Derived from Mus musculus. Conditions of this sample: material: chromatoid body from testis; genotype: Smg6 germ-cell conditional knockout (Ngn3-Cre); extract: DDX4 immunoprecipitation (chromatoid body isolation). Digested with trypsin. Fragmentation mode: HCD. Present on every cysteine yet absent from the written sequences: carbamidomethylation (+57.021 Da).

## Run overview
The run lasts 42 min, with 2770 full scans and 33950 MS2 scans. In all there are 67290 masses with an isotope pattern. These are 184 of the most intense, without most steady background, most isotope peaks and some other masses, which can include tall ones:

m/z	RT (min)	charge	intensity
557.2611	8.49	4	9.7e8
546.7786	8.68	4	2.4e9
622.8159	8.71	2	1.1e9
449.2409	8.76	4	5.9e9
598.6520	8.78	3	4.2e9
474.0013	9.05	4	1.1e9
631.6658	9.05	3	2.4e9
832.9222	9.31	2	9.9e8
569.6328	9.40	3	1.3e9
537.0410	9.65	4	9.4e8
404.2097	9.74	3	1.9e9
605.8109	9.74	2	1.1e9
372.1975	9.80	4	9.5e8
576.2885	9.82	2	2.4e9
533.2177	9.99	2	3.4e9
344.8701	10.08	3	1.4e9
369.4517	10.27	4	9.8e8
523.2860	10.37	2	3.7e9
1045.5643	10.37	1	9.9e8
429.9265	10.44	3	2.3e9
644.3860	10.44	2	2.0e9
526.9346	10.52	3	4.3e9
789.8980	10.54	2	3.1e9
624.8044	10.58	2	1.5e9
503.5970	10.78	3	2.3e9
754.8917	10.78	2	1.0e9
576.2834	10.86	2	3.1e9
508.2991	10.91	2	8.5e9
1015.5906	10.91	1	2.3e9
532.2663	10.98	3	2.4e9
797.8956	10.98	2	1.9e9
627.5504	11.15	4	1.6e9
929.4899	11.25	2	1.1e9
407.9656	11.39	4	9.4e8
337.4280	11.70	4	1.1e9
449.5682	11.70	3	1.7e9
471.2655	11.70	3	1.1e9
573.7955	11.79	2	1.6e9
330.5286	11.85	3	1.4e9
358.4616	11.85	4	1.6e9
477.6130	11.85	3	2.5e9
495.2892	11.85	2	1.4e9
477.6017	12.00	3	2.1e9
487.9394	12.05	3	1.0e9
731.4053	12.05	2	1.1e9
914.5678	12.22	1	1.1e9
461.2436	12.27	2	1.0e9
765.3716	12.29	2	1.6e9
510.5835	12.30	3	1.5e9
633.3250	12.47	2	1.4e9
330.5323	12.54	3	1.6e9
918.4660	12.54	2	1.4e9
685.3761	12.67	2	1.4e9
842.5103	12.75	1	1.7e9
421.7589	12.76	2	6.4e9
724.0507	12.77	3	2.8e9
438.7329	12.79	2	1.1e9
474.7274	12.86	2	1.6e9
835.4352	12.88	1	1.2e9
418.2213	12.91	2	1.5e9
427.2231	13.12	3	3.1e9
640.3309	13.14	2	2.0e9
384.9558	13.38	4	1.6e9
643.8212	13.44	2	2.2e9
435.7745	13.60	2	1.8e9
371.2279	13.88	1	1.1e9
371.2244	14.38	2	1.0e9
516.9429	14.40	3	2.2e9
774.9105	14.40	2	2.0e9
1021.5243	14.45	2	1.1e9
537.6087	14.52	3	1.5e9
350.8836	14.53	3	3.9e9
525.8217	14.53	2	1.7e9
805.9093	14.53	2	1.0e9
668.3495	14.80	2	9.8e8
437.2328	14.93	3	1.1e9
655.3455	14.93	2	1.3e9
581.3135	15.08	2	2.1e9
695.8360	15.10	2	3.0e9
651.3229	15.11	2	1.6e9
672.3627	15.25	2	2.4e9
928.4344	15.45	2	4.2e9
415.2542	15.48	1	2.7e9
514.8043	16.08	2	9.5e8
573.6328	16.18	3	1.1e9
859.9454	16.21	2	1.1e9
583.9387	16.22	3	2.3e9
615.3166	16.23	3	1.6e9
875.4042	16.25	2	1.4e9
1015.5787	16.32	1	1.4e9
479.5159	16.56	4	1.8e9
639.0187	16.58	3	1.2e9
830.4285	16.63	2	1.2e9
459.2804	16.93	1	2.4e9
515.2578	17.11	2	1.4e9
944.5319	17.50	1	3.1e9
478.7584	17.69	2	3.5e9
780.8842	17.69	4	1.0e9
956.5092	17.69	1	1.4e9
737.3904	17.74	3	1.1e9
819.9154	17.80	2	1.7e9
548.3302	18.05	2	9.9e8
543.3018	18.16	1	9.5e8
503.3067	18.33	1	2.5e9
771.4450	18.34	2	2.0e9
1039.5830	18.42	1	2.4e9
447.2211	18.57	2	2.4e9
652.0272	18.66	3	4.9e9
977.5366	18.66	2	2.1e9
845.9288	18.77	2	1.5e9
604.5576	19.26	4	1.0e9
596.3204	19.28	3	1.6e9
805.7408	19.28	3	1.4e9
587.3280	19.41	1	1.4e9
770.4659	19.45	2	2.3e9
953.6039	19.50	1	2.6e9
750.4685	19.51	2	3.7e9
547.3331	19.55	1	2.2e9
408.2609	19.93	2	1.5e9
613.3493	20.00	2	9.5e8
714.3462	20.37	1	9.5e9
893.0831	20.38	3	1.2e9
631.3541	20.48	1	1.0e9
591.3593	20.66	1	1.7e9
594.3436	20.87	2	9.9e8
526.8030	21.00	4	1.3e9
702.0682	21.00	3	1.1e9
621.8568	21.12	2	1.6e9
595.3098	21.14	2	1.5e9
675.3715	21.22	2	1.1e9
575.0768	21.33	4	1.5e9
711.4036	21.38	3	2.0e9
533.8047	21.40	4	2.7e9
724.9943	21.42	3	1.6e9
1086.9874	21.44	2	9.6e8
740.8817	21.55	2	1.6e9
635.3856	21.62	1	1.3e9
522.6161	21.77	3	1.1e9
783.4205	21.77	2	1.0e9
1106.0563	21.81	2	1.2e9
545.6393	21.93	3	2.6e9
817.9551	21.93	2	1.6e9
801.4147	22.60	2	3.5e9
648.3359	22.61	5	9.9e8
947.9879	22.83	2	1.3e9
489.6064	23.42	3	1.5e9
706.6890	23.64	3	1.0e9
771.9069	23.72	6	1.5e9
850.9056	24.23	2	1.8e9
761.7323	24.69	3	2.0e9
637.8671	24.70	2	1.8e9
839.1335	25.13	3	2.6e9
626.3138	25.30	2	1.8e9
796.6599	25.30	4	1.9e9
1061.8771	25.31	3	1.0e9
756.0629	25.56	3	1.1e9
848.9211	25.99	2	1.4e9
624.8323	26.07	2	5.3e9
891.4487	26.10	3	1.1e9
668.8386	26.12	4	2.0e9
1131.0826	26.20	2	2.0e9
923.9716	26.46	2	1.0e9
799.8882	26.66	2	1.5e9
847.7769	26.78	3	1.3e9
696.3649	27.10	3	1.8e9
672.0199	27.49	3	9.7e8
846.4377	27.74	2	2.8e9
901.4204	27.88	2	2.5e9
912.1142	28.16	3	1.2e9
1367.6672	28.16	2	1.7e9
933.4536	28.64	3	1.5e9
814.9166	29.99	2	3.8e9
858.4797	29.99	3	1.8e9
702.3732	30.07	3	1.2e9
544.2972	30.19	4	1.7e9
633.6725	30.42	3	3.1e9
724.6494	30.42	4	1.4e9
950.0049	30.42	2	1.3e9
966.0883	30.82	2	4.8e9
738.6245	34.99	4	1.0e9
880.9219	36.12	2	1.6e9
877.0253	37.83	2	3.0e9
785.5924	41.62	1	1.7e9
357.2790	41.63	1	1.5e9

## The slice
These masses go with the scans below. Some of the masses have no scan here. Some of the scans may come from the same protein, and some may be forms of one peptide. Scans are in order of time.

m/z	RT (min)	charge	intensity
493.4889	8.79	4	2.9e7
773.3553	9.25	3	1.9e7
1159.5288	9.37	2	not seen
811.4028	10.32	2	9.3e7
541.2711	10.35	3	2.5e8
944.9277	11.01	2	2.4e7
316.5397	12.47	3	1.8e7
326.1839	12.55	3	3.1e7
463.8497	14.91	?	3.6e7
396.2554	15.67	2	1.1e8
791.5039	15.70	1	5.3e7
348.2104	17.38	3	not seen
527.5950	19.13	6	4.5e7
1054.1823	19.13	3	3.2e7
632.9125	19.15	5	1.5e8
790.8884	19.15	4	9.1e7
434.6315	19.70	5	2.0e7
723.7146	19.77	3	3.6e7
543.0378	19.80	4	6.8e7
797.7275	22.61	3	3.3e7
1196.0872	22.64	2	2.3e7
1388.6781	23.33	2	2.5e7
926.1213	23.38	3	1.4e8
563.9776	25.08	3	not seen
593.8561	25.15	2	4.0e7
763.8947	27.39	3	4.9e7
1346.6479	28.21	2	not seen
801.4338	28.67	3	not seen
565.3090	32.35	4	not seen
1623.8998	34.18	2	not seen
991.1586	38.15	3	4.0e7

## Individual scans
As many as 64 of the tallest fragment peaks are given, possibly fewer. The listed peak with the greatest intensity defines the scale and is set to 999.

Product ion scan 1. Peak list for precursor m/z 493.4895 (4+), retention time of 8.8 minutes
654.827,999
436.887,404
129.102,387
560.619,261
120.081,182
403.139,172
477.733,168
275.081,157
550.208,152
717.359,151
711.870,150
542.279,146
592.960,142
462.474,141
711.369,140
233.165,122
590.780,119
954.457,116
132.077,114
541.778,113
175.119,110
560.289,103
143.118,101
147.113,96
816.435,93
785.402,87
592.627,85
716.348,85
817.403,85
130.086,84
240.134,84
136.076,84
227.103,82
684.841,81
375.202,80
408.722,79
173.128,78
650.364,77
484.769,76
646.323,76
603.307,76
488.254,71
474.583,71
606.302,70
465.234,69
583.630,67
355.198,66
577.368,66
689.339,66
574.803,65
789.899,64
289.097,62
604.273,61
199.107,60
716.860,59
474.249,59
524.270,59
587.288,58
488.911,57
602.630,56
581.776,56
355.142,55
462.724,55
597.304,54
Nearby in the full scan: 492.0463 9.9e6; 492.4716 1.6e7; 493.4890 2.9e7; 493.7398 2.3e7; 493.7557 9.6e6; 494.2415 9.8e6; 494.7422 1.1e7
Top hit: NCQFLPEKHQCRPEK (prob. 0.99)
From: Disintegrin and metalloproteinase domain-containing protein 32 (Adam32, Q8K410)
Fragment assignments:
- 120.08: immonium F
- 129.10: y1-18
- 130.09: y1-17
- 147.11: y1
- 199.11: int. PE-28
- 227.10: int. PE
- 275.08: b2
- 289.10: int. CQ
- 355.20: y3-18
- 403.14: b3
- 436.89: y10^3
- 474.58: y11^3
- 477.73: y7^2
- 541.78: y8^2
- 542.28: y8^2+i
- 550.21: b4
- 606.30: y9^2
- 654.83: y10^2
- 689.34: y5
- 711.37: y11^2
- 711.87: y11^2+i
- 817.40: y6
- 954.46: y7

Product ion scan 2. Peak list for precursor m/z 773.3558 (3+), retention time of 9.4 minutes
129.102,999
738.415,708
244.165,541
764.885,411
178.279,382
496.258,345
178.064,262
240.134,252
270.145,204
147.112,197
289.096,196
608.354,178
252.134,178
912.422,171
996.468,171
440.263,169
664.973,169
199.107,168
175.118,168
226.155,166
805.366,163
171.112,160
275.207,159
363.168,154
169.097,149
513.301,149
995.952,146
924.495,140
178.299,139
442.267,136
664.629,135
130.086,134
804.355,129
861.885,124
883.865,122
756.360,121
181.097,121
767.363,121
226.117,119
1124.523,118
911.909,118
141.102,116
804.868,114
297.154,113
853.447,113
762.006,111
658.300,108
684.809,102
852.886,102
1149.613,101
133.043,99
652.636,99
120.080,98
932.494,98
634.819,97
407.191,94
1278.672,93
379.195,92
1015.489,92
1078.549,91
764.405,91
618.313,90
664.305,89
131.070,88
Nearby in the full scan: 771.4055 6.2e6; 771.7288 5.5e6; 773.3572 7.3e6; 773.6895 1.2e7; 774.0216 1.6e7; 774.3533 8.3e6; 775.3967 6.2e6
Top hit: EPTPATNGCTGDANGHPQAPTPK (prob. 0.90)
From: Inositol-3-phosphate synthase 1 (Isyna1, Q9JHU9)
Fragment assignments:
- 129.10: y1-18
- 130.09: y1-17
- 133.04: immonium C(cam)
- 147.11: y1
- 199.11: a2
- 226.16: y2-18
- 244.17: y2
- 252.13: int. TPA-18
- 270.15: int. TPA
- 297.15: int. PQA
- 407.19: b4-18
- 442.27: y4
- 513.30: y5
- 664.31: y20^3
- 738.42: y7
- 804.36: y16^2
- 911.91: y18^2
- 932.49: y9
- 995.95: y20^2

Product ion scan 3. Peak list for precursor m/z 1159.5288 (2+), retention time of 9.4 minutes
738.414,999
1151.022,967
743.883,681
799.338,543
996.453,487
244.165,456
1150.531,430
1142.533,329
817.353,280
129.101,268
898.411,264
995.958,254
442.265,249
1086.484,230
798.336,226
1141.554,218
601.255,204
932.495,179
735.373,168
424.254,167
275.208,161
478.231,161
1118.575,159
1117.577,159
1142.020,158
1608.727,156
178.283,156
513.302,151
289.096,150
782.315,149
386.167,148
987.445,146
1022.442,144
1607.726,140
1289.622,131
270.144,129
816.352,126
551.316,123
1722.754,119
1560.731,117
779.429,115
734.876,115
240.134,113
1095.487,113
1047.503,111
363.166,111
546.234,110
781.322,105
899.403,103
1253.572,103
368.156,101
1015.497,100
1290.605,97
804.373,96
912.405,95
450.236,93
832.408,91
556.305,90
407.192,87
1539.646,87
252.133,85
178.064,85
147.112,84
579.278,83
The same neutral mass as scan 2, at another charge and at about the same time. Shared peaks include that scan's y1, y2, y4, y5, y7, y9, y16^2 and y20^2.
Top hit: EPTPATNGCTGDANGHPQAPTPK (prob. 0.90)
From: Inositol-3-phosphate synthase 1 (Isyna1, Q9JHU9)
Fragment assignments:
- 129.10: y1-18
- 147.11: y1
- 244.17: y2
- 252.13: int. TPA-18
- 270.14: int. TPA
- 407.19: b4-18
- 424.25: y4-18
- 442.27: y4
- 478.23: b5-18
- 513.30: y5
- 579.28: b6-18
- 738.41: y7
- 782.32: b16-17^2
- 804.37: y16^2
- 932.50: y9
- 987.45: y20-17^2
- 995.96: y20^2
- 996.45: y20^2+i
- 1086.48: b22^2
- 1117.58: y11
- 1118.58: y11+i
- 1150.53: precursor-18^2
- 1151.02: precursor-17^2
- 1289.62: y13
- 1607.73: y16
- 1608.73: y16+i

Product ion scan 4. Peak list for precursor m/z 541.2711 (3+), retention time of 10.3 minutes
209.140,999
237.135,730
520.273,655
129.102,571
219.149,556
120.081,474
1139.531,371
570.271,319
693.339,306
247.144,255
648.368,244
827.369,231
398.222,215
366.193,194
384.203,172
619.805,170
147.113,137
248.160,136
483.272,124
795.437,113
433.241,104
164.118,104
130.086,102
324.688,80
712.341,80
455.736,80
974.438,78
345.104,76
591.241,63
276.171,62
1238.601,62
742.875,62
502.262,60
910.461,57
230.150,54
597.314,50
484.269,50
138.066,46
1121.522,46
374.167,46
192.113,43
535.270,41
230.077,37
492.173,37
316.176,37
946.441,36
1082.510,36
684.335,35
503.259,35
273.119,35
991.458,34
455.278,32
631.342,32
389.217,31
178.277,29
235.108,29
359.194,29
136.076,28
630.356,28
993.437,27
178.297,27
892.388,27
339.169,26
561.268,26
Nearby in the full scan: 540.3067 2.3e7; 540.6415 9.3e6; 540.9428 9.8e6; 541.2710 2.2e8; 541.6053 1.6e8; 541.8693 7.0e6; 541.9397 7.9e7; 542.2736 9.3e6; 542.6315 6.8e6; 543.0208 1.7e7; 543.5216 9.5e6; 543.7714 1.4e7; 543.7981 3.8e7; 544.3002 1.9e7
Top hit: HVFVGGDDFKSGQTK (prob. 0.99)
From: Inositol-3-phosphate synthase 1 (Isyna1, Q9JHU9)
Fragment assignments:
- 120.08: immonium F
- 129.10: y1-18
- 130.09: y1-17
- 147.11: y1
- 209.14: a2
- 219.15: int. VF-28
- 230.08: int. GGD
- 230.15: y2-18
- 237.14: b2
- 247.14: int. VF
- 248.16: y2
- 273.12: int. SGQ
- 276.17: int. FK
- 316.18: y6-17^2
- 324.69: y6^2
- 345.10: int. GGDD
- 359.19: y3-17
- 366.19: b3-18
- 374.17: int. SGQT
- 384.20: b3
- 389.22: y7-18^2
- 398.22: y7^2
- 433.24: y4
- 455.28: a4
- 455.74: y8^2
- 483.27: b4
- 502.26: y5-18
- 520.27: y5
- 535.27: precursor-18^3
- 561.27: y11-18^2
- 570.27: y11^2
- 597.31: b6
- 619.81: y12^2
- 630.36: y6-18
- 631.34: y6-17
- 648.37: y6
- 684.34: y13-18^2
- 693.34: y13^2
- 712.34: b7
- 742.88: y14^2
- 795.44: y7
- 827.37: b8
- 910.46: y8
- 946.44: a9
- 974.44: b9
- 1082.51: y10
- 1121.52: y11-18
- 1139.53: y11
- 1238.60: y12

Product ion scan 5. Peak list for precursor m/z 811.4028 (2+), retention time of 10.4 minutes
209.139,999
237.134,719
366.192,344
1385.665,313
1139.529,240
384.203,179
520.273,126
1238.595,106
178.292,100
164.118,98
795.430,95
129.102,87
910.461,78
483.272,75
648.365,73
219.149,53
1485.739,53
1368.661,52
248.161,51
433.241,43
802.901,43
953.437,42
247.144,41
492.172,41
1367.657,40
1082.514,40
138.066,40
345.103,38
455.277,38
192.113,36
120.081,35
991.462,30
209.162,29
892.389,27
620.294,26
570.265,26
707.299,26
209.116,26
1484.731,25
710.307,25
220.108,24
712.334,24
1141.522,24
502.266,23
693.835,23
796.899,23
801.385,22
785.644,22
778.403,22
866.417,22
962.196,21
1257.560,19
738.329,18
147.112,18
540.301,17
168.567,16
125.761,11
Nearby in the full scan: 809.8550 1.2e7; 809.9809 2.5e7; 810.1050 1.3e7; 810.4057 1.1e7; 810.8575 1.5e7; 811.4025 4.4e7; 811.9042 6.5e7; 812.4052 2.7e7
Same neutral mass as scan 4, in a different charge state and at about the same time. The peaks in common include that scan's y5, y6, y7, y8, y10, y11, y11^2 and y12.
Top hit: HVFVGGDDFKSGQTK (prob. 0.99)
From: Inositol-3-phosphate synthase 1 (Isyna1, Q9JHU9)
Fragment assignments:
- 120.08: immonium F
- 129.10: y1-18
- 147.11: y1
- 209.14: a2
- 219.15: int. VF-28
- 237.13: b2
- 247.14: int. VF
- 248.16: y2
- 345.10: int. GGDD
- 366.19: b3-18
- 384.20: b3
- 433.24: y4
- 455.28: a4
- 483.27: b4
- 502.27: y5-18
- 520.27: y5
- 570.27: y11^2
- 648.37: y6
- 712.33: b7
- 778.40: y7-17
- 795.43: y7
- 910.46: y8
- 1082.51: y10
- 1139.53: y11
- 1238.60: y12
- 1367.66: y13-18
- 1368.66: y13-18+i
- 1385.67: y13
- 1484.73: y14

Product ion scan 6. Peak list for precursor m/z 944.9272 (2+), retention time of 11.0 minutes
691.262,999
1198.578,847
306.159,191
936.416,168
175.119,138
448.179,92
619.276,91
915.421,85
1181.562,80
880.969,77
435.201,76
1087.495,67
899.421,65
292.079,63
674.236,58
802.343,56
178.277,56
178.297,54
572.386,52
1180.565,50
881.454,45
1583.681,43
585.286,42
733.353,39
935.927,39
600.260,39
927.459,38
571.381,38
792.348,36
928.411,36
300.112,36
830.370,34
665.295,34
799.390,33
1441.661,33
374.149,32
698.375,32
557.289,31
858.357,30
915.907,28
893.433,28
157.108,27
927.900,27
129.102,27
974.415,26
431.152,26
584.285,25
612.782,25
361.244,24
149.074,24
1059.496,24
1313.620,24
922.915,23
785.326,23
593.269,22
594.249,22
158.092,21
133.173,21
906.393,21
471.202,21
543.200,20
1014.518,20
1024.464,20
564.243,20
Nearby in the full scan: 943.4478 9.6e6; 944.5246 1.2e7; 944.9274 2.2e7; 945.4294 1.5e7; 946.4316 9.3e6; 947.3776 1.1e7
Top hit: MCRQDPSVLHTEEMR (prob. 0.99)
From: Hsc70-interacting protein (St13, Q99L47)
Fragment assignments:
- 157.11: y1-18
- 158.09: y1-17
- 175.12: y1
- 292.08: b2
- 306.16: y2
- 431.15: b3-17
- 435.20: y3
- 448.18: b3
- 564.24: y4
- 612.78: b10^2
- 665.30: y5
- 674.24: b5-17
- 691.26: b5
- 785.33: y6-17
- 792.35: b13^2
- 799.39: y13^2
- 802.34: y6
- 915.42: y7
- 935.93: precursor-18^2
- 936.42: precursor-17^2
- 974.42: b8
- 1014.52: y8
- 1087.50: b9
- 1180.57: y10-18
- 1181.56: y10-17
- 1198.58: y10
- 1313.62: y11
- 1441.66: y12
- 1583.68: b13

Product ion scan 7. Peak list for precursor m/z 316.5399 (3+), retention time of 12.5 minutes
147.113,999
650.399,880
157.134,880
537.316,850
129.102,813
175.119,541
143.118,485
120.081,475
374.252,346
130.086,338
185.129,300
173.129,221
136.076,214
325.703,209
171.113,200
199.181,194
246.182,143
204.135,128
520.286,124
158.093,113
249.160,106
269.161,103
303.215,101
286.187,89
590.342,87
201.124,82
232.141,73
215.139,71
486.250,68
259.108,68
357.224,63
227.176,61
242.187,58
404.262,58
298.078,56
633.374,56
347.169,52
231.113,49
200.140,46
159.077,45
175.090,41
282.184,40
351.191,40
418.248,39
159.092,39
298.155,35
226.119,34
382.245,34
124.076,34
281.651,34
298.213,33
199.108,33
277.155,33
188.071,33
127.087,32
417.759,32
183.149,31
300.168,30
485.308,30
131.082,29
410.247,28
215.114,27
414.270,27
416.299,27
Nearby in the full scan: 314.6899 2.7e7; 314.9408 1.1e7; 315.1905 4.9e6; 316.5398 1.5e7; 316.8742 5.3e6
Top hit: LAILYAKR (prob. 0.99)
From: Hsc70-interacting protein (St13, Q99L47)
Fragment assignments:
- 136.08: immonium Y
- 157.13: a2
- 158.09: y1-17
- 175.12: y1
- 185.13: b2
- 199.18: int. IL-28
- 200.14: int. AK
- 227.18: int. IL
- 249.16: int. LY-28
- 269.16: y4^2
- 277.16: int. LY
- 286.19: y2-17
- 298.21: b3
- 303.22: y2
- 325.70: y5^2
- 357.22: y3-17
- 374.25: y3
- 382.25: y6^2
- 520.29: y4-17
- 537.32: y4
- 633.37: y5-17
- 650.40: y5

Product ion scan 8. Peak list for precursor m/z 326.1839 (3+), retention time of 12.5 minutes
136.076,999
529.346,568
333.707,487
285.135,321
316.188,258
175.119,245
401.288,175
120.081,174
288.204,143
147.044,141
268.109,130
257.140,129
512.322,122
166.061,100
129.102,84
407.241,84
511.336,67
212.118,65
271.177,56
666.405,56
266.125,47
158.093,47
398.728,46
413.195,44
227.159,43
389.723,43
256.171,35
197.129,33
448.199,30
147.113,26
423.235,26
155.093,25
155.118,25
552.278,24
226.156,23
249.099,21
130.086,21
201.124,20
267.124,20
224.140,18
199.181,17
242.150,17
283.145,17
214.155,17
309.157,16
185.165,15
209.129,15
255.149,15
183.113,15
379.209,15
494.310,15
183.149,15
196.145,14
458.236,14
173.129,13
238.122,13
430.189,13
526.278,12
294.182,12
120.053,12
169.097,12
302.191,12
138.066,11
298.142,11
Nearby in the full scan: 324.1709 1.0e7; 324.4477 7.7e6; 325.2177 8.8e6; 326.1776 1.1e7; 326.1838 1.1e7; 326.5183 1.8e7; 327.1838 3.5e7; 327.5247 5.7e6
Top hit: YFHQLLR (prob. 0.99)
From: Coiled-coil domain-containing protein 40 (Ccdc40, Q8BI79)
Fragment assignments:
- 120.08: immonium F
- 136.08: immonium Y
- 158.09: y1-17
- 175.12: y1
- 214.16: int. QL-28
- 242.15: int. QL
- 257.14: int. FH-28
- 266.13: int. HQ
- 271.18: y2-17
- 283.15: a2
- 285.14: int. FH
- 288.20: y2
- 333.71: y5^2
- 379.21: int. HQL
- 398.73: y6-17^2
- 401.29: y3
- 407.24: y6^2
- 413.20: int. FHQ
- 430.19: b3-18
- 448.20: b3
- 511.34: y4-18
- 512.32: y4-17
- 526.28: int. FHQL
- 529.35: y4
- 666.41: y5

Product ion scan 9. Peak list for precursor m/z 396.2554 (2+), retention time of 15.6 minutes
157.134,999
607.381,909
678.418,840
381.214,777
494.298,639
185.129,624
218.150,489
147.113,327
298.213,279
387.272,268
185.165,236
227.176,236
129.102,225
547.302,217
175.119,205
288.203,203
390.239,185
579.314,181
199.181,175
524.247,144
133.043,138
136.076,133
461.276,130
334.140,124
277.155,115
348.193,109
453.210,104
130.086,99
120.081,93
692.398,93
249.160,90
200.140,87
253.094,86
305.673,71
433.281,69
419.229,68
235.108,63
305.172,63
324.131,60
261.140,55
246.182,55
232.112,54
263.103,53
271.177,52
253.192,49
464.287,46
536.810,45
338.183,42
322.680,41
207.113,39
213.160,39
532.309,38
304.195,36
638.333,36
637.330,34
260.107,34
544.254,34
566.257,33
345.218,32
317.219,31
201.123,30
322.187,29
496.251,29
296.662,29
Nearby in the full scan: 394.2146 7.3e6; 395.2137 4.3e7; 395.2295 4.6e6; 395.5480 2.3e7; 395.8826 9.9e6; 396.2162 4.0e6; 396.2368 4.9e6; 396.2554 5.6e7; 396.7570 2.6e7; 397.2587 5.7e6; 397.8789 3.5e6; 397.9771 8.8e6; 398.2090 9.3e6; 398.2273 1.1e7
Relative to scan 7, the neutral mass is about 156.10 Da lighter. Recurring here: that scan's b2 and b3. Moved by the same mass, divided by the ion's charge: that scan's y2 to 147.11 (y1 here), y3 to 218.15 (y2 here), y4 to 381.21 (y3 here), y5 to 494.30 (y4 here), y6^2 to 304.20 (y5^2 here).
Top hit: LAILYAK (prob. 0.99)
From: Hsc70-interacting protein (St13, Q99L47)
Fragment assignments:
- 129.10: y1-18
- 130.09: y1-17
- 136.08: immonium Y
- 147.11: y1
- 157.13: a2
- 185.13: b2
- 199.18: int. IL-28
- 200.14: y2-18
- 201.12: y2-17
- 207.11: int. YA-28
- 218.15: y2
- 227.18: int. IL
- 235.11: int. YA
- 249.16: int. LY-28
- 277.16: int. LY
- 298.21: b3
- 304.20: y5^2
- 348.19: int. LYA
- 381.21: y3
- 390.24: int. ILY
- 461.28: int. AILY
- 494.30: y4
- 607.38: y5
- 678.42: y6

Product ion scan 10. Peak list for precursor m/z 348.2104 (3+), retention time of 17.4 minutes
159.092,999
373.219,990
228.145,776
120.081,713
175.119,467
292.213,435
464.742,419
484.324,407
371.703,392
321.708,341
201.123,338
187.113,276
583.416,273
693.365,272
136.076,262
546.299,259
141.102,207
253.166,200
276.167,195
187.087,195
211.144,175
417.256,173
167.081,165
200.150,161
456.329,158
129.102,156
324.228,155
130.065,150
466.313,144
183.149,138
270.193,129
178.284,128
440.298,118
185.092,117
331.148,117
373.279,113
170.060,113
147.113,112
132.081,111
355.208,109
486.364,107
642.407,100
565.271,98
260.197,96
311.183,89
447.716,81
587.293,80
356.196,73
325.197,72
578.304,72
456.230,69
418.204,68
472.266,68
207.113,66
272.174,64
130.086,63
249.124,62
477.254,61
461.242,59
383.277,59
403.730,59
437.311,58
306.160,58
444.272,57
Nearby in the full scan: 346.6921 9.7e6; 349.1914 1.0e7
Top hit: LRLTWPTR (prob. 0.99)
From: Inositol-3-phosphate synthase 1 (Isyna1, Q9JHU9)
Fragment assignments:
- 159.09: immonium W
- 175.12: y1
- 187.11: y3^2
- 253.17: b2-17
- 270.19: b2
- 276.17: y2
- 355.21: y3-18
- 356.20: y3-17
- 373.22: y3
- 383.28: b3
- 456.33: a4
- 466.31: b4-18
- 484.32: b4

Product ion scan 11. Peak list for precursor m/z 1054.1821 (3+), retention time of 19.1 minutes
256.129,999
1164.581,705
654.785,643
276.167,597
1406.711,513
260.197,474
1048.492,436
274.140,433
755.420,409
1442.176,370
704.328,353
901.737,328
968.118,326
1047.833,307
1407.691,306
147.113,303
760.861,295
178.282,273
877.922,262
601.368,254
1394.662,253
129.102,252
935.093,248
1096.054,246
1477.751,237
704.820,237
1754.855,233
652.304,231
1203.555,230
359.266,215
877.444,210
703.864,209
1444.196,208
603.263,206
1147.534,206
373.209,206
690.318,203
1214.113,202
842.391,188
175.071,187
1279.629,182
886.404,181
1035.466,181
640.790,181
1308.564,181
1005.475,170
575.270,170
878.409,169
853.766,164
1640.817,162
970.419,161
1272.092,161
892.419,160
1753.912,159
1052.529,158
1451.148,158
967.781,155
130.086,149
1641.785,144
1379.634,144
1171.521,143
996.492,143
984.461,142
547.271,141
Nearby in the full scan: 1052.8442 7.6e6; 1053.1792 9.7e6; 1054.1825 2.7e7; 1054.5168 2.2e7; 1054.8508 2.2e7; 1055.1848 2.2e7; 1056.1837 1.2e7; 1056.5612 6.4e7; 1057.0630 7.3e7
Top hit: SSVVDDMVHSNHVLYAPGERPDHCVVIK (prob. 0.99)
From: Inositol-3-phosphate synthase 1 (Isyna1, Q9JHU9)
Fragment assignments:
- 129.10: y1-18
- 130.09: y1-17
- 147.11: y1
- 175.07: b2
- 256.13: b3-18
- 260.20: y2
- 274.14: b3
- 359.27: y3
- 373.21: b4
- 603.26: b6
- 652.30: int. PGERPD
- 654.79: b12^2
- 703.86: y12^2
- 704.33: b13^2
- 755.42: y6
- 760.86: b14^2
- 842.39: b15^2
- 877.44: y15^2
- 877.92: b16^2
- 970.42: b9
- 1048.49: precursor-17^3
- 1052.53: y18^2
- 1096.05: y19^2
- 1164.58: y20^2
- 1171.52: b11
- 1203.56: b22^2
- 1214.11: y21^2
- 1272.09: b23^2
- 1279.63: y22^2
- 1308.56: b12
- 1394.66: y24^2
- 1406.71: y12
- 1442.18: b26-18^2
- 1444.20: y25^2
- 1451.15: b26^2
- 1477.75: y13
- 1640.82: y14
- 1753.91: y15

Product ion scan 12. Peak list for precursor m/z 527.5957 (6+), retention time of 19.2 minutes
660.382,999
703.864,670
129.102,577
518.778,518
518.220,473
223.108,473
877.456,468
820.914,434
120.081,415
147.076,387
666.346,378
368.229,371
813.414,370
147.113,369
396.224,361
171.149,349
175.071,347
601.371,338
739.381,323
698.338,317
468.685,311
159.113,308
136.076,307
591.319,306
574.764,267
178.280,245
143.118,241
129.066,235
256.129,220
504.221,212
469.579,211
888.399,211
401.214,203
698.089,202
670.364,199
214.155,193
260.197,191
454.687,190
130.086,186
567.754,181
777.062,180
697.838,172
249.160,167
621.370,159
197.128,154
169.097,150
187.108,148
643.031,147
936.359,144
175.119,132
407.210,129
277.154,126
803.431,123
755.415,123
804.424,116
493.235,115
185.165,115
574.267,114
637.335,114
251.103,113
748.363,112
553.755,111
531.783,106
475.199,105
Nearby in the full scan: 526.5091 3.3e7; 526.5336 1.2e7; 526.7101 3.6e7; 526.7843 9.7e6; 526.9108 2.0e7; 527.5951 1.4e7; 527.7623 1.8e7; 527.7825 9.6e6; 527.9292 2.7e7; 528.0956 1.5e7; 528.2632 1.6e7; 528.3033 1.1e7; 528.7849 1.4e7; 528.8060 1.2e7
The same neutral mass as scan 11, at another charge and at about the same time. Shared peaks include scan 11's b2, y1, y2, y6, y12^2 and y15^2.
Top hit: SSVVDDMVHSNHVLYAPGERPDHCVVIK (prob. 0.90)
From: Inositol-3-phosphate synthase 1 (Isyna1, Q9JHU9)
Fragment assignments:
- 129.10: y1-18
- 130.09: y1-17
- 136.08: immonium Y
- 147.08: a2
- 147.11: y1
- 175.07: b2
- 256.13: b3-18
- 260.20: y2
- 469.58: y12^3
- 703.86: y12^2
- 739.38: y13^2
- 755.42: y6
- 820.91: y14^2
- 877.46: y15^2

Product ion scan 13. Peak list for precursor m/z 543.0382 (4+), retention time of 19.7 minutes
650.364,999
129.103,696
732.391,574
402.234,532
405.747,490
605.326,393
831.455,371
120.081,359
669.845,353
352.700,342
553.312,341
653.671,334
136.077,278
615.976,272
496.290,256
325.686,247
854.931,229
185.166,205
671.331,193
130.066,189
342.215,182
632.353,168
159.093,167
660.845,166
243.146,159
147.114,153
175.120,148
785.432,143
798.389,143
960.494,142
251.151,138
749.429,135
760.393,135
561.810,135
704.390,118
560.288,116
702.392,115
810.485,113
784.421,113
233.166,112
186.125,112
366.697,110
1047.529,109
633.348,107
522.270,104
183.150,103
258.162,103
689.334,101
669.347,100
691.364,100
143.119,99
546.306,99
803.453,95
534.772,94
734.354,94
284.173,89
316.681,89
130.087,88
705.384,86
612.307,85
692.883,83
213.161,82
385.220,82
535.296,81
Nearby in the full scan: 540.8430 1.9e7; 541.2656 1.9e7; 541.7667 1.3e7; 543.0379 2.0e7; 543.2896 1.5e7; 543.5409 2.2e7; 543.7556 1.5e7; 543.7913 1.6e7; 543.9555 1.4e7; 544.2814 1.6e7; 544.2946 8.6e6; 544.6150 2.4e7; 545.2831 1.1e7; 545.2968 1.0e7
Top hit: FLREWVESMGGKVPPATHK (prob. 0.99)
From: Hsc70-interacting protein (St13, Q99L47)
Fragment assignments:
- 120.08: immonium F
- 129.10: y1-18
- 130.09: y1-17
- 147.11: y1
- 159.09: immonium W
- 186.13: int. GK
- 233.17: a2
- 243.15: int. GGK
- 284.17: y2
- 316.68: y6-18^2
- 325.69: y6^2
- 342.22: int. GGKV
- 366.70: b5^2
- 385.22: y3
- 496.29: y10^2
- 535.30: y5-18
- 546.31: b4
- 553.31: y5
- 561.81: y11^2
- 605.33: y12^2
- 632.35: y6-18
- 650.36: y6
- 660.85: y13-18^2
- 669.85: y13^2
- 704.39: a5
- 732.39: b5
- 749.43: y7
- 760.39: b13^2
- 831.46: b6
- 960.49: b7
- 1047.53: b8

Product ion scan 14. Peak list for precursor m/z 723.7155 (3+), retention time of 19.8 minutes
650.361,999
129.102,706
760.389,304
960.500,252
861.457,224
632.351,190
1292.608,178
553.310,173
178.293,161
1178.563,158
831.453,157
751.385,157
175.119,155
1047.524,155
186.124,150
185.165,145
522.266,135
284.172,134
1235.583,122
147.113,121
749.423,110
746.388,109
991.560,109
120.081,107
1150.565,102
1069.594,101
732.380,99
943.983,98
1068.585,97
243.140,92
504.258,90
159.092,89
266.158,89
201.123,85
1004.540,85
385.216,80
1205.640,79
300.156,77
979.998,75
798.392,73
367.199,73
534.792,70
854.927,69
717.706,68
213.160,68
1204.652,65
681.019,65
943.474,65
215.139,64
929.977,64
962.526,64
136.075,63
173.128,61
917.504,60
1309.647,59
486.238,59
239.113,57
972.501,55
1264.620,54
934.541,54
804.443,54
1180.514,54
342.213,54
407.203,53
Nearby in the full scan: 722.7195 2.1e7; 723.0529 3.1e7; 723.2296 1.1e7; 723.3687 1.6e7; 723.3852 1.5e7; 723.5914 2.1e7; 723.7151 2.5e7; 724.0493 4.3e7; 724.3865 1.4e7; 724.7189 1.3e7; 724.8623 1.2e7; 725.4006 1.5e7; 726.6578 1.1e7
Same neutral mass as scan 13, at another charge and at about the same time. Recurring here: that scan's b8, b13^2, y1, y2, y3, y5, y6 and y7.
Top hit: FLREWVESMGGKVPPATHK (prob. 0.99)
From: Hsc70-interacting protein (St13, Q99L47)
Fragment assignments:
- 120.08: immonium F
- 129.10: y1-18
- 147.11: y1
- 159.09: immonium W
- 186.12: int. GK
- 239.11: int. TH
- 284.17: y2
- 342.21: int. GGKV
- 367.20: int. PPAT
- 385.22: y3
- 407.20: int. PATH
- 504.26: int. PPATH
- 553.31: y5
- 632.35: y6-18
- 650.36: y6
- 717.71: precursor-18^3
- 732.38: b5
- 749.42: y7
- 751.39: b13-18^2
- 760.39: b13^2
- 831.45: b6
- 917.50: y9-17
- 934.54: y9
- 943.47: b17^2
- 943.98: b17^2+i
- 960.50: b7
- 991.56: y10
- 1047.52: b8
- 1150.57: a9
- 1178.56: b9
- 1235.58: b10
- 1264.62: a11
- 1292.61: b11

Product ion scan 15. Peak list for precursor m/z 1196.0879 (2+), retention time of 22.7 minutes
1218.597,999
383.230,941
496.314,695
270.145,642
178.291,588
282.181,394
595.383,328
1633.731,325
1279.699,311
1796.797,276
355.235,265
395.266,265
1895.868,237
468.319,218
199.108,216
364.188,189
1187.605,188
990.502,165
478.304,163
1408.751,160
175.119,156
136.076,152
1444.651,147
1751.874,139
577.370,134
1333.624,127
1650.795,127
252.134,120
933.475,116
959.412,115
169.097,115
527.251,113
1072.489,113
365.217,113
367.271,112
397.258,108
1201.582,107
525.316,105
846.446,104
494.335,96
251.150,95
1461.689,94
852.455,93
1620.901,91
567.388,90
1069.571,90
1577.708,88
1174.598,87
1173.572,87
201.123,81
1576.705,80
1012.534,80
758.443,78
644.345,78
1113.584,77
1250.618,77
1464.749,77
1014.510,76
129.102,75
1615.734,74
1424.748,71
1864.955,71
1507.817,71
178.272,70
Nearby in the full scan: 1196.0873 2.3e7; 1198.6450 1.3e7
Top hit: TPALIVYGDQDPMGSSSFQHLK (prob. 0.99)
From: Putative protein-lysine deacylase ABHD14B (Abhd14b, Q8VCR7)
Fragment assignments:
- 129.10: y1-18
- 136.08: immonium Y
- 169.10: int. PA
- 199.11: b2
- 251.15: int. HL
- 252.13: b3-18
- 270.15: b3
- 282.18: int. PAL
- 355.24: a4
- 365.22: b4-18
- 383.23: b4
- 395.27: int. PALI
- 397.26: y3
- 468.32: a5
- 478.30: b5-18
- 494.34: int. PALIV
- 496.31: b5
- 525.32: y4
- 567.39: a6
- 577.37: b6-18
- 595.38: b6
- 758.44: b7
- 846.45: y7
- 933.48: y8
- 990.50: y9
- 1173.57: b11
- 1201.58: y11-17
- 1218.60: y11
- 1333.62: y12
- 1444.65: y13-17
- 1461.69: y13
- 1576.71: y14
- 1577.71: y14+i
- 1615.73: b16-17
- 1633.73: y15
- 1796.80: y16
- 1895.87: y17

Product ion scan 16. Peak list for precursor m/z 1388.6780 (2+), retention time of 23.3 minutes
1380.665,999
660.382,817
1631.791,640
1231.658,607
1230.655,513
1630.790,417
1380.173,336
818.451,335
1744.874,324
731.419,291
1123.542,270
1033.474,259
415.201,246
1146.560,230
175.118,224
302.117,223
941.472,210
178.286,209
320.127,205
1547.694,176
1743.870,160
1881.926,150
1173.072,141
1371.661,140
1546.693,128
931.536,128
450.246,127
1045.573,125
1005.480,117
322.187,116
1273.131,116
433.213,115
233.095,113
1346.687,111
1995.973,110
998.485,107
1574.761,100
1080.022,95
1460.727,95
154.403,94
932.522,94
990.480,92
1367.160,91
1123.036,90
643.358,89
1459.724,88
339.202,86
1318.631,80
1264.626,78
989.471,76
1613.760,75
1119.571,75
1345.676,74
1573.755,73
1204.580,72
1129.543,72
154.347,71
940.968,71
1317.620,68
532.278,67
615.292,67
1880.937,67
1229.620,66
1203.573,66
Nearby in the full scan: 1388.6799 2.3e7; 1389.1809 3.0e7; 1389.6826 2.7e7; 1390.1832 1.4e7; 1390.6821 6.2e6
Top hit: TMSIVSYNHLGNNDGQNLSAPLQFR (prob. 0.99)
From: Inositol-3-phosphate synthase 1 (Isyna1, Q9JHU9)
Fragment assignments:
- 175.12: y1
- 233.10: b2
- 302.12: b3-18
- 320.13: b3
- 322.19: y2
- 339.20: int. PLQ
- 415.20: b4-18
- 433.21: b4
- 450.25: y3
- 532.28: b5
- 643.36: y5-17
- 660.38: y5
- 731.42: y6
- 818.45: y7
- 931.54: y8
- 940.97: y17^2
- 989.47: y18-17^2
- 1005.48: a9
- 1033.47: b9
- 1045.57: y9
- 1123.04: y20^2
- 1146.56: b10
- 1203.57: b11
- 1204.58: b11+i
- 1230.66: y11
- 1231.66: y11+i
- 1317.62: b12
- 1318.63: b12+i
- 1345.68: y12
- 1346.69: y12+i
- 1380.17: precursor-17^2
- 1380.67: precursor-17^2+i
- 1459.72: y13
- 1460.73: y13+i
- 1546.69: b14
- 1547.69: b14+i
- 1573.76: y14
- 1574.76: y14+i
- 1613.76: y15-17
- 1630.79: y15
- 1631.79: y15+i
- 1743.87: y16
- 1744.87: y16+i
- 1880.94: y17

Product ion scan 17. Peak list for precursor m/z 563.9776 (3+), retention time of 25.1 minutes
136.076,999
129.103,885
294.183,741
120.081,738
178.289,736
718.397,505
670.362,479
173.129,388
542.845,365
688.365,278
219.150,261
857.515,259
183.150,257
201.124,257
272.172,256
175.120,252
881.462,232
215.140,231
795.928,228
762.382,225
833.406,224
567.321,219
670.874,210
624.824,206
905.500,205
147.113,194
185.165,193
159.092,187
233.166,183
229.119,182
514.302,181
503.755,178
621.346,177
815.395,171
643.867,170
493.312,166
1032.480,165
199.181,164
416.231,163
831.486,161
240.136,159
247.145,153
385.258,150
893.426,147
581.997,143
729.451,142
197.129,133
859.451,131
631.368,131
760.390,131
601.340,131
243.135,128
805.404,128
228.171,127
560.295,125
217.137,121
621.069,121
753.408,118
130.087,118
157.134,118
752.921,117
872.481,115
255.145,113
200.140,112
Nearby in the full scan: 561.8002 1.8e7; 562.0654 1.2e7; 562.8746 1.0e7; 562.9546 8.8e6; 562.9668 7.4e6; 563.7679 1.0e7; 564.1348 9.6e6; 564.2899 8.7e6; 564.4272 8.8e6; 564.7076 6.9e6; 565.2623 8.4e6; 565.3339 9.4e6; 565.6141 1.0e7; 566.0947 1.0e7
Top hit: VFDRQNVLSLLEEK (prob. 0.90)
From: Fibronectin type 3 and ankyrin repeat domains 1 protein (Fank1, Q9DAM9)
Fragment assignments:
- 120.08: immonium F
- 129.10: y1-18
- 130.09: y1-17
- 147.11: y1
- 219.15: a2
- 247.15: b2
- 631.37: y5
- 718.40: y6
- 795.93: y13^2
- 831.49: y7
- 859.45: b7

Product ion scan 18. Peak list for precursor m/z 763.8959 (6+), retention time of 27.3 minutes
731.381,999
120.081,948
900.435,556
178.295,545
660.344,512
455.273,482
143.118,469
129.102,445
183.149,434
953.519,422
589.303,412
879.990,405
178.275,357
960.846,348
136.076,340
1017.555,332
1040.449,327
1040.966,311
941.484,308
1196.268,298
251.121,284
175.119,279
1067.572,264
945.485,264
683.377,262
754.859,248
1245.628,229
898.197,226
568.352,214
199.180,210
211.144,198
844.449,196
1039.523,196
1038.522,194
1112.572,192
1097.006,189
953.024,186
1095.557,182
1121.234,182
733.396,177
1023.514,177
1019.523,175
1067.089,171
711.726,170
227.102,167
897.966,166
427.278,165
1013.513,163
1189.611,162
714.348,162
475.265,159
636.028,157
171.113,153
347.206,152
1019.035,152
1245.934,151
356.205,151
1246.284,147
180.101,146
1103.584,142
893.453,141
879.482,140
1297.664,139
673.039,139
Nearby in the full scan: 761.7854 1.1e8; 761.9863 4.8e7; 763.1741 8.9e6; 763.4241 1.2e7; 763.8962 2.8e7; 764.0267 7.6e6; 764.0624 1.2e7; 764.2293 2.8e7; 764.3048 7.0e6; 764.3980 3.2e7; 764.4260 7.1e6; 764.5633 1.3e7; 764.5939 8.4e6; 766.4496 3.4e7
Top hit: RAQVLDCGLQEQLWPHMESLRPRPSVYIPEFIAANQTAR isolated at M+1 (prob. 0.90)
From: Inositol-3-phosphate synthase 1 (Isyna1, Q9JHU9)
Fragment assignments:
- 120.08: immonium F
- 136.08: immonium Y
- 143.12: int. GL-28
- 171.11: int. GL
- 175.12: y1
- 183.15: int. IP-28
- 211.14: int. IP
- 227.10: int. PE
- 347.21: y3
- 356.21: b3
- 427.28: a4
- 455.27: b4
- 475.27: y4
- 568.35: b5
- 589.30: y5
- 660.34: y6
- 683.38: b6
- 714.35: y7-17
- 731.38: y7
- 844.45: y8
- 897.97: b15^2
- 900.44: b8
- 960.85: y25^3
- 1013.51: b9
- 1196.27: b30^3
- 1245.63: y32^3

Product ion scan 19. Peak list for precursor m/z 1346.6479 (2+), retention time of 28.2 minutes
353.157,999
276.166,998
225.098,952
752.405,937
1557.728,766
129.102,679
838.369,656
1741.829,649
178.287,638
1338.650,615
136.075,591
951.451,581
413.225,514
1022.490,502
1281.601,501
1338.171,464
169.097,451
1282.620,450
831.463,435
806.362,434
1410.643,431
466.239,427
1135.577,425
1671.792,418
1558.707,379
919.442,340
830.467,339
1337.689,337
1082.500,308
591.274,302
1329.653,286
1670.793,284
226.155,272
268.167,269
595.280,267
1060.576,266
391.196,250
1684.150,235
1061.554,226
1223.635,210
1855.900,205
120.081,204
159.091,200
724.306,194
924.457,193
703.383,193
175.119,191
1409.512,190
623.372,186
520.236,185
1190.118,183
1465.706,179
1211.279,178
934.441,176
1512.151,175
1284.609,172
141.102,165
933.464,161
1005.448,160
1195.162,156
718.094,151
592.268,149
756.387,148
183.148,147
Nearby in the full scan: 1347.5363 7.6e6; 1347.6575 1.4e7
Top hit: SHQLEENIALFEAQYLSQAEDTR (prob. 0.99)
From: Coiled-coil domain-containing protein 40 (Ccdc40, Q8BI79)
Fragment assignments:
- 120.08: immonium F
- 136.08: immonium Y
- 175.12: y1
- 225.10: b2
- 276.17: y2
- 353.16: b3
- 391.20: y3
- 466.24: b4
- 520.24: y4
- 591.27: y5
- 595.28: b5
- 806.36: y7
- 838.37: b7
- 919.44: y8
- 934.44: b8-17
- 951.45: b8
- 1005.45: b9-17
- 1022.49: b9
- 1082.50: y9
- 1135.58: b10
- 1281.60: y11
- 1282.62: b11
- 1410.64: y12
- 1465.71: b13-17
- 1557.73: y13
- 1670.79: y14
- 1671.79: y14+i
- 1741.83: y15

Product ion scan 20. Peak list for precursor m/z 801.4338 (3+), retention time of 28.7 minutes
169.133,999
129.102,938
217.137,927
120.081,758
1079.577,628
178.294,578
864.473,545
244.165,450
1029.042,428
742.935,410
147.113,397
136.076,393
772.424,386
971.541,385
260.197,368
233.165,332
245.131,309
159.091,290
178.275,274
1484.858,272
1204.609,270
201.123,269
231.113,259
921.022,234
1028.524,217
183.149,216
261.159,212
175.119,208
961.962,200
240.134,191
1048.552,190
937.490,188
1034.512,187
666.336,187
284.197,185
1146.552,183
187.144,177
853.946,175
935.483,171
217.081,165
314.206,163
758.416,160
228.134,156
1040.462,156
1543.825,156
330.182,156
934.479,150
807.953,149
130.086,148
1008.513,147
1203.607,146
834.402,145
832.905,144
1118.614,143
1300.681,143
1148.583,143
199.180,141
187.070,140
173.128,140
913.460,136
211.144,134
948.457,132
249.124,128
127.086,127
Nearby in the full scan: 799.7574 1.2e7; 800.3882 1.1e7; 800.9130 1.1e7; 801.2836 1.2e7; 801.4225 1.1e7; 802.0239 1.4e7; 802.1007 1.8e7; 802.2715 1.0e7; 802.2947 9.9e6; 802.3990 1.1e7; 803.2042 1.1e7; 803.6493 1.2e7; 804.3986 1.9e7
Top hit: LMTDTINEPILLCRFPVEIK (prob. 0.90)
From: Asparagine--tRNA ligase, cytoplasmic (Nars1, Q8BP47)
Fragment assignments:
- 120.08: immonium F
- 129.10: y1-18
- 130.09: y1-17
- 147.11: y1
- 217.14: a2
- 245.13: b2
- 260.20: y2
- 742.94: y12^2
- 864.47: y14^2
- 921.02: y15^2
- 971.54: y16^2
- 1029.04: y17^2
- 1048.55: y8
- 1079.58: y18^2
- 1484.86: y12

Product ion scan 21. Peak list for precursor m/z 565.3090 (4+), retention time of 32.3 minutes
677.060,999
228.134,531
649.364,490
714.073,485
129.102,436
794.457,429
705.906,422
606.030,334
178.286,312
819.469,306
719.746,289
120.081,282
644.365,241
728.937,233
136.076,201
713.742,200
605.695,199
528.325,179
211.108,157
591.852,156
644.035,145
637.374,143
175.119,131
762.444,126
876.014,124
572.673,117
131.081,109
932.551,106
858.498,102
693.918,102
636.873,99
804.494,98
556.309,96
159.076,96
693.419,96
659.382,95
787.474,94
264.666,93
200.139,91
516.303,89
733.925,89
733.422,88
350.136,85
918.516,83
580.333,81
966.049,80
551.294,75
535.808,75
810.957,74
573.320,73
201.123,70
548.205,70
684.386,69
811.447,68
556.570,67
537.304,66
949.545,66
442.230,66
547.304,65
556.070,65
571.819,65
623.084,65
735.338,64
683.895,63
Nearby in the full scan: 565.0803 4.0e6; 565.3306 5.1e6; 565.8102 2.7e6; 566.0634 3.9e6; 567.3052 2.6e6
Top hit: ASSDFLNLLDGLLQKDPQKR (prob. 0.99)
From: Serine/threonine-protein kinase ULK4 (Ulk4, Q3V129)
Fragment assignments:
- 120.08: immonium F
- 131.08: a2
- 159.08: b2
- 175.12: y1
- 264.67: y4^2
- 350.14: int. SDF
- 528.33: y4
- 591.85: y10^2
- 649.36: y11^2
- 705.91: y12^2
- 762.44: y13^2
- 810.96: y14-17^2
- 819.47: y14^2
- 876.01: y15^2
- 949.55: y16^2

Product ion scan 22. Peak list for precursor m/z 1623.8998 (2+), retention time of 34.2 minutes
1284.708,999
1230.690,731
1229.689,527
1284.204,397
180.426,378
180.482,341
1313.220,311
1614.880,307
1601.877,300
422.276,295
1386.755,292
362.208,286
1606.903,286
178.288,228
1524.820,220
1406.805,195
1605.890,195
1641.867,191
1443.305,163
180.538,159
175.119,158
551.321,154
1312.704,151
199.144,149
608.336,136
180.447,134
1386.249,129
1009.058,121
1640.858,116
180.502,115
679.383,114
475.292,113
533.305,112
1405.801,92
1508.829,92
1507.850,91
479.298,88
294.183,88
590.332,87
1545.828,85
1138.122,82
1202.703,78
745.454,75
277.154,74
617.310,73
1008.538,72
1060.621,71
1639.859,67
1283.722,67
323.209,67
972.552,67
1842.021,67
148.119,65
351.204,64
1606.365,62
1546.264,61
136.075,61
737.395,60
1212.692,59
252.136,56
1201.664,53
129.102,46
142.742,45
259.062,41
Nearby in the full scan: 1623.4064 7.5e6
Top hit: no reliable match
Some peaks fit a peptide that may have been co-isolated: VVYIFGPPVKEPPTDVTPTFLTTGVLSTLR (2+), giving y1 175.12, b2 199.14, b3 362.21, b4 475.29, b6 679.38, y7 745.45, b9 972.55, b11 1229.69, y13 1405.80

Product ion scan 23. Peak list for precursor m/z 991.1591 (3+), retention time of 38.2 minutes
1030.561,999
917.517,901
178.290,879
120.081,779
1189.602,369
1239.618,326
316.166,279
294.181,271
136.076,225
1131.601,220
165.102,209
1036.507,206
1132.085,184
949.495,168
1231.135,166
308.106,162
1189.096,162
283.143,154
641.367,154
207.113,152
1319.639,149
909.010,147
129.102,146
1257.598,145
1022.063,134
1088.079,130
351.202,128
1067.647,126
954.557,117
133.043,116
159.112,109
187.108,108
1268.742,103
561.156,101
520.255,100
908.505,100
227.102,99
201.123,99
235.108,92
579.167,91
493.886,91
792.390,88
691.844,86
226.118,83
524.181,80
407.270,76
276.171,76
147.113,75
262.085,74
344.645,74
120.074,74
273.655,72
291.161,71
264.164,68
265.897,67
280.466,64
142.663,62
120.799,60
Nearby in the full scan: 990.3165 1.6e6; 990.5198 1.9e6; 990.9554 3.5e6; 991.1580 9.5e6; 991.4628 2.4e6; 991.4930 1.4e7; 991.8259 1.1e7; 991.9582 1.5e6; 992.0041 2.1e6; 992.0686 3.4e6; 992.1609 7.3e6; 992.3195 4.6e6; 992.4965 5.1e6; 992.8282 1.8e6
Top hit: VSFCTDSDPEPQGFHTVLSLLSFLFK (prob. 0.99)
From: Inositol-3-phosphate synthase 1 (Isyna1, Q9JHU9)
Fragment assignments:
- 120.08: immonium F
- 129.10: y1-18
- 133.04: immonium C(cam)
- 147.11: y1
- 159.11: a2
- 187.11: b2
- 201.12: int. TV
- 207.11: int. SF-28
- 226.12: int. PQ
- 227.10: int. PE
- 235.11: int. SF
- 262.09: int. CT
- 276.17: y2-18
- 294.18: y2
- 308.11: int. FC
- 316.17: b3-18
- 407.27: y3
- 524.18: int. FCTD
- 641.37: y5
- 908.51: y16-18^2
- 909.01: y16-17^2
- 917.52: y16^2
- 954.56: y8
- 1022.06: y18-17^2
- 1030.56: y18^2
- 1067.65: y9
- 1088.08: y19^2
- 1131.60: y20^2
- 1189.10: y21^2
- 1189.60: y21^2+i
- 1231.14: y22-17^2
- 1239.62: y22^2
- 1319.64: y23^2

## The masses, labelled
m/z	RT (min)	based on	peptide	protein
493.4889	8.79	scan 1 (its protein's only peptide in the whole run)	NCQFLPEKHQCRPEK	Adam32 (rests on one peptide)
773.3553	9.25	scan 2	EPTPATNGCTGDANGHPQAPTPK	Isyna1
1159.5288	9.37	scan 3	EPTPATNGCTGDANGHPQAPTPK	Isyna1
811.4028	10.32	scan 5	HVFVGGDDFKSGQTK	Isyna1
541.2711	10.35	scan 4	HVFVGGDDFKSGQTK	Isyna1
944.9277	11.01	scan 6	MCRQDPSVLHTEEMR	St13
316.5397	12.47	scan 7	LAILYAKR	St13
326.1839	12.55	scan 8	YFHQLLR	Ccdc40
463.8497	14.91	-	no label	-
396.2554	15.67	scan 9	LAILYAK	St13
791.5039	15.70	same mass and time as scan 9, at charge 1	LAILYAK	St13
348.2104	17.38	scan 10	LRLTWPTR	Isyna1
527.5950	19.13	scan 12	SSVVDDMVHSNHVLYAPGERPDHCVVIK	Isyna1
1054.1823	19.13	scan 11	SSVVDDMVHSNHVLYAPGERPDHCVVIK	Isyna1
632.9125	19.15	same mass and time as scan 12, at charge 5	SSVVDDMVHSNHVLYAPGERPDHCVVIK	Isyna1
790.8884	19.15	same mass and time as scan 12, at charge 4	SSVVDDMVHSNHVLYAPGERPDHCVVIK	Isyna1
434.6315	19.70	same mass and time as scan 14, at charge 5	FLREWVESMGGKVPPATHK	St13
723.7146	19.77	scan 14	FLREWVESMGGKVPPATHK	St13
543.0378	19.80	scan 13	FLREWVESMGGKVPPATHK	St13
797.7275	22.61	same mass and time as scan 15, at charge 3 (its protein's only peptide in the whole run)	TPALIVYGDQDPMGSSSFQHLK	Abhd14b (rests on one peptide)
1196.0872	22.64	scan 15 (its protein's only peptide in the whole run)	TPALIVYGDQDPMGSSSFQHLK	Abhd14b (rests on one peptide)
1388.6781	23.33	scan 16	TMSIVSYNHLGNNDGQNLSAPLQFR	Isyna1
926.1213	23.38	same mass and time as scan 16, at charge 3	TMSIVSYNHLGNNDGQNLSAPLQFR	Isyna1
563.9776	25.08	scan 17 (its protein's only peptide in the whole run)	VFDRQNVLSLLEEK	Fank1 (rests on one peptide)
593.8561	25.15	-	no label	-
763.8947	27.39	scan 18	RAQVLDCGLQEQLWPHMESLRPRPSVYIPEFIAANQTAR isolated at M+1	Isyna1
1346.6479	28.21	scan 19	SHQLEENIALFEAQYLSQAEDTR	Ccdc40
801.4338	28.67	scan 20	LMTDTINEPILLCRFPVEIK	Nars1
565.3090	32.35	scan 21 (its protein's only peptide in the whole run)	ASSDFLNLLDGLLQKDPQKR	Ulk4 (rests on one peptide)
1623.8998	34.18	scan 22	no label	-
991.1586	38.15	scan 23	VSFCTDSDPEPQGFHTVLSLLSFLFK	Isyna1

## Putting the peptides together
- Scans 2, 3, 4, 5, 10, 11, 12, 16, 18 and 23: 7 peptides of Inositol-3-phosphate synthase 1 (Isyna1, Q9JHU9). These scans cover residues 83-90, 153-191, 296-310, 326-350, 357-384, 440-465 and 531-553 of its 557 residues.
- Scans 6, 7, 9, 13 and 14: 4 peptides of Hsc70-interacting protein (St13, Q99L47). These scans cover residues 15-48 and 146-153 of its 371 residues.
- Scans 8 and 19: 2 peptides of Coiled-coil domain-containing protein 40 (Ccdc40, Q8BI79). These scans cover residues 500-522 and 698-704 of its 1192 residues.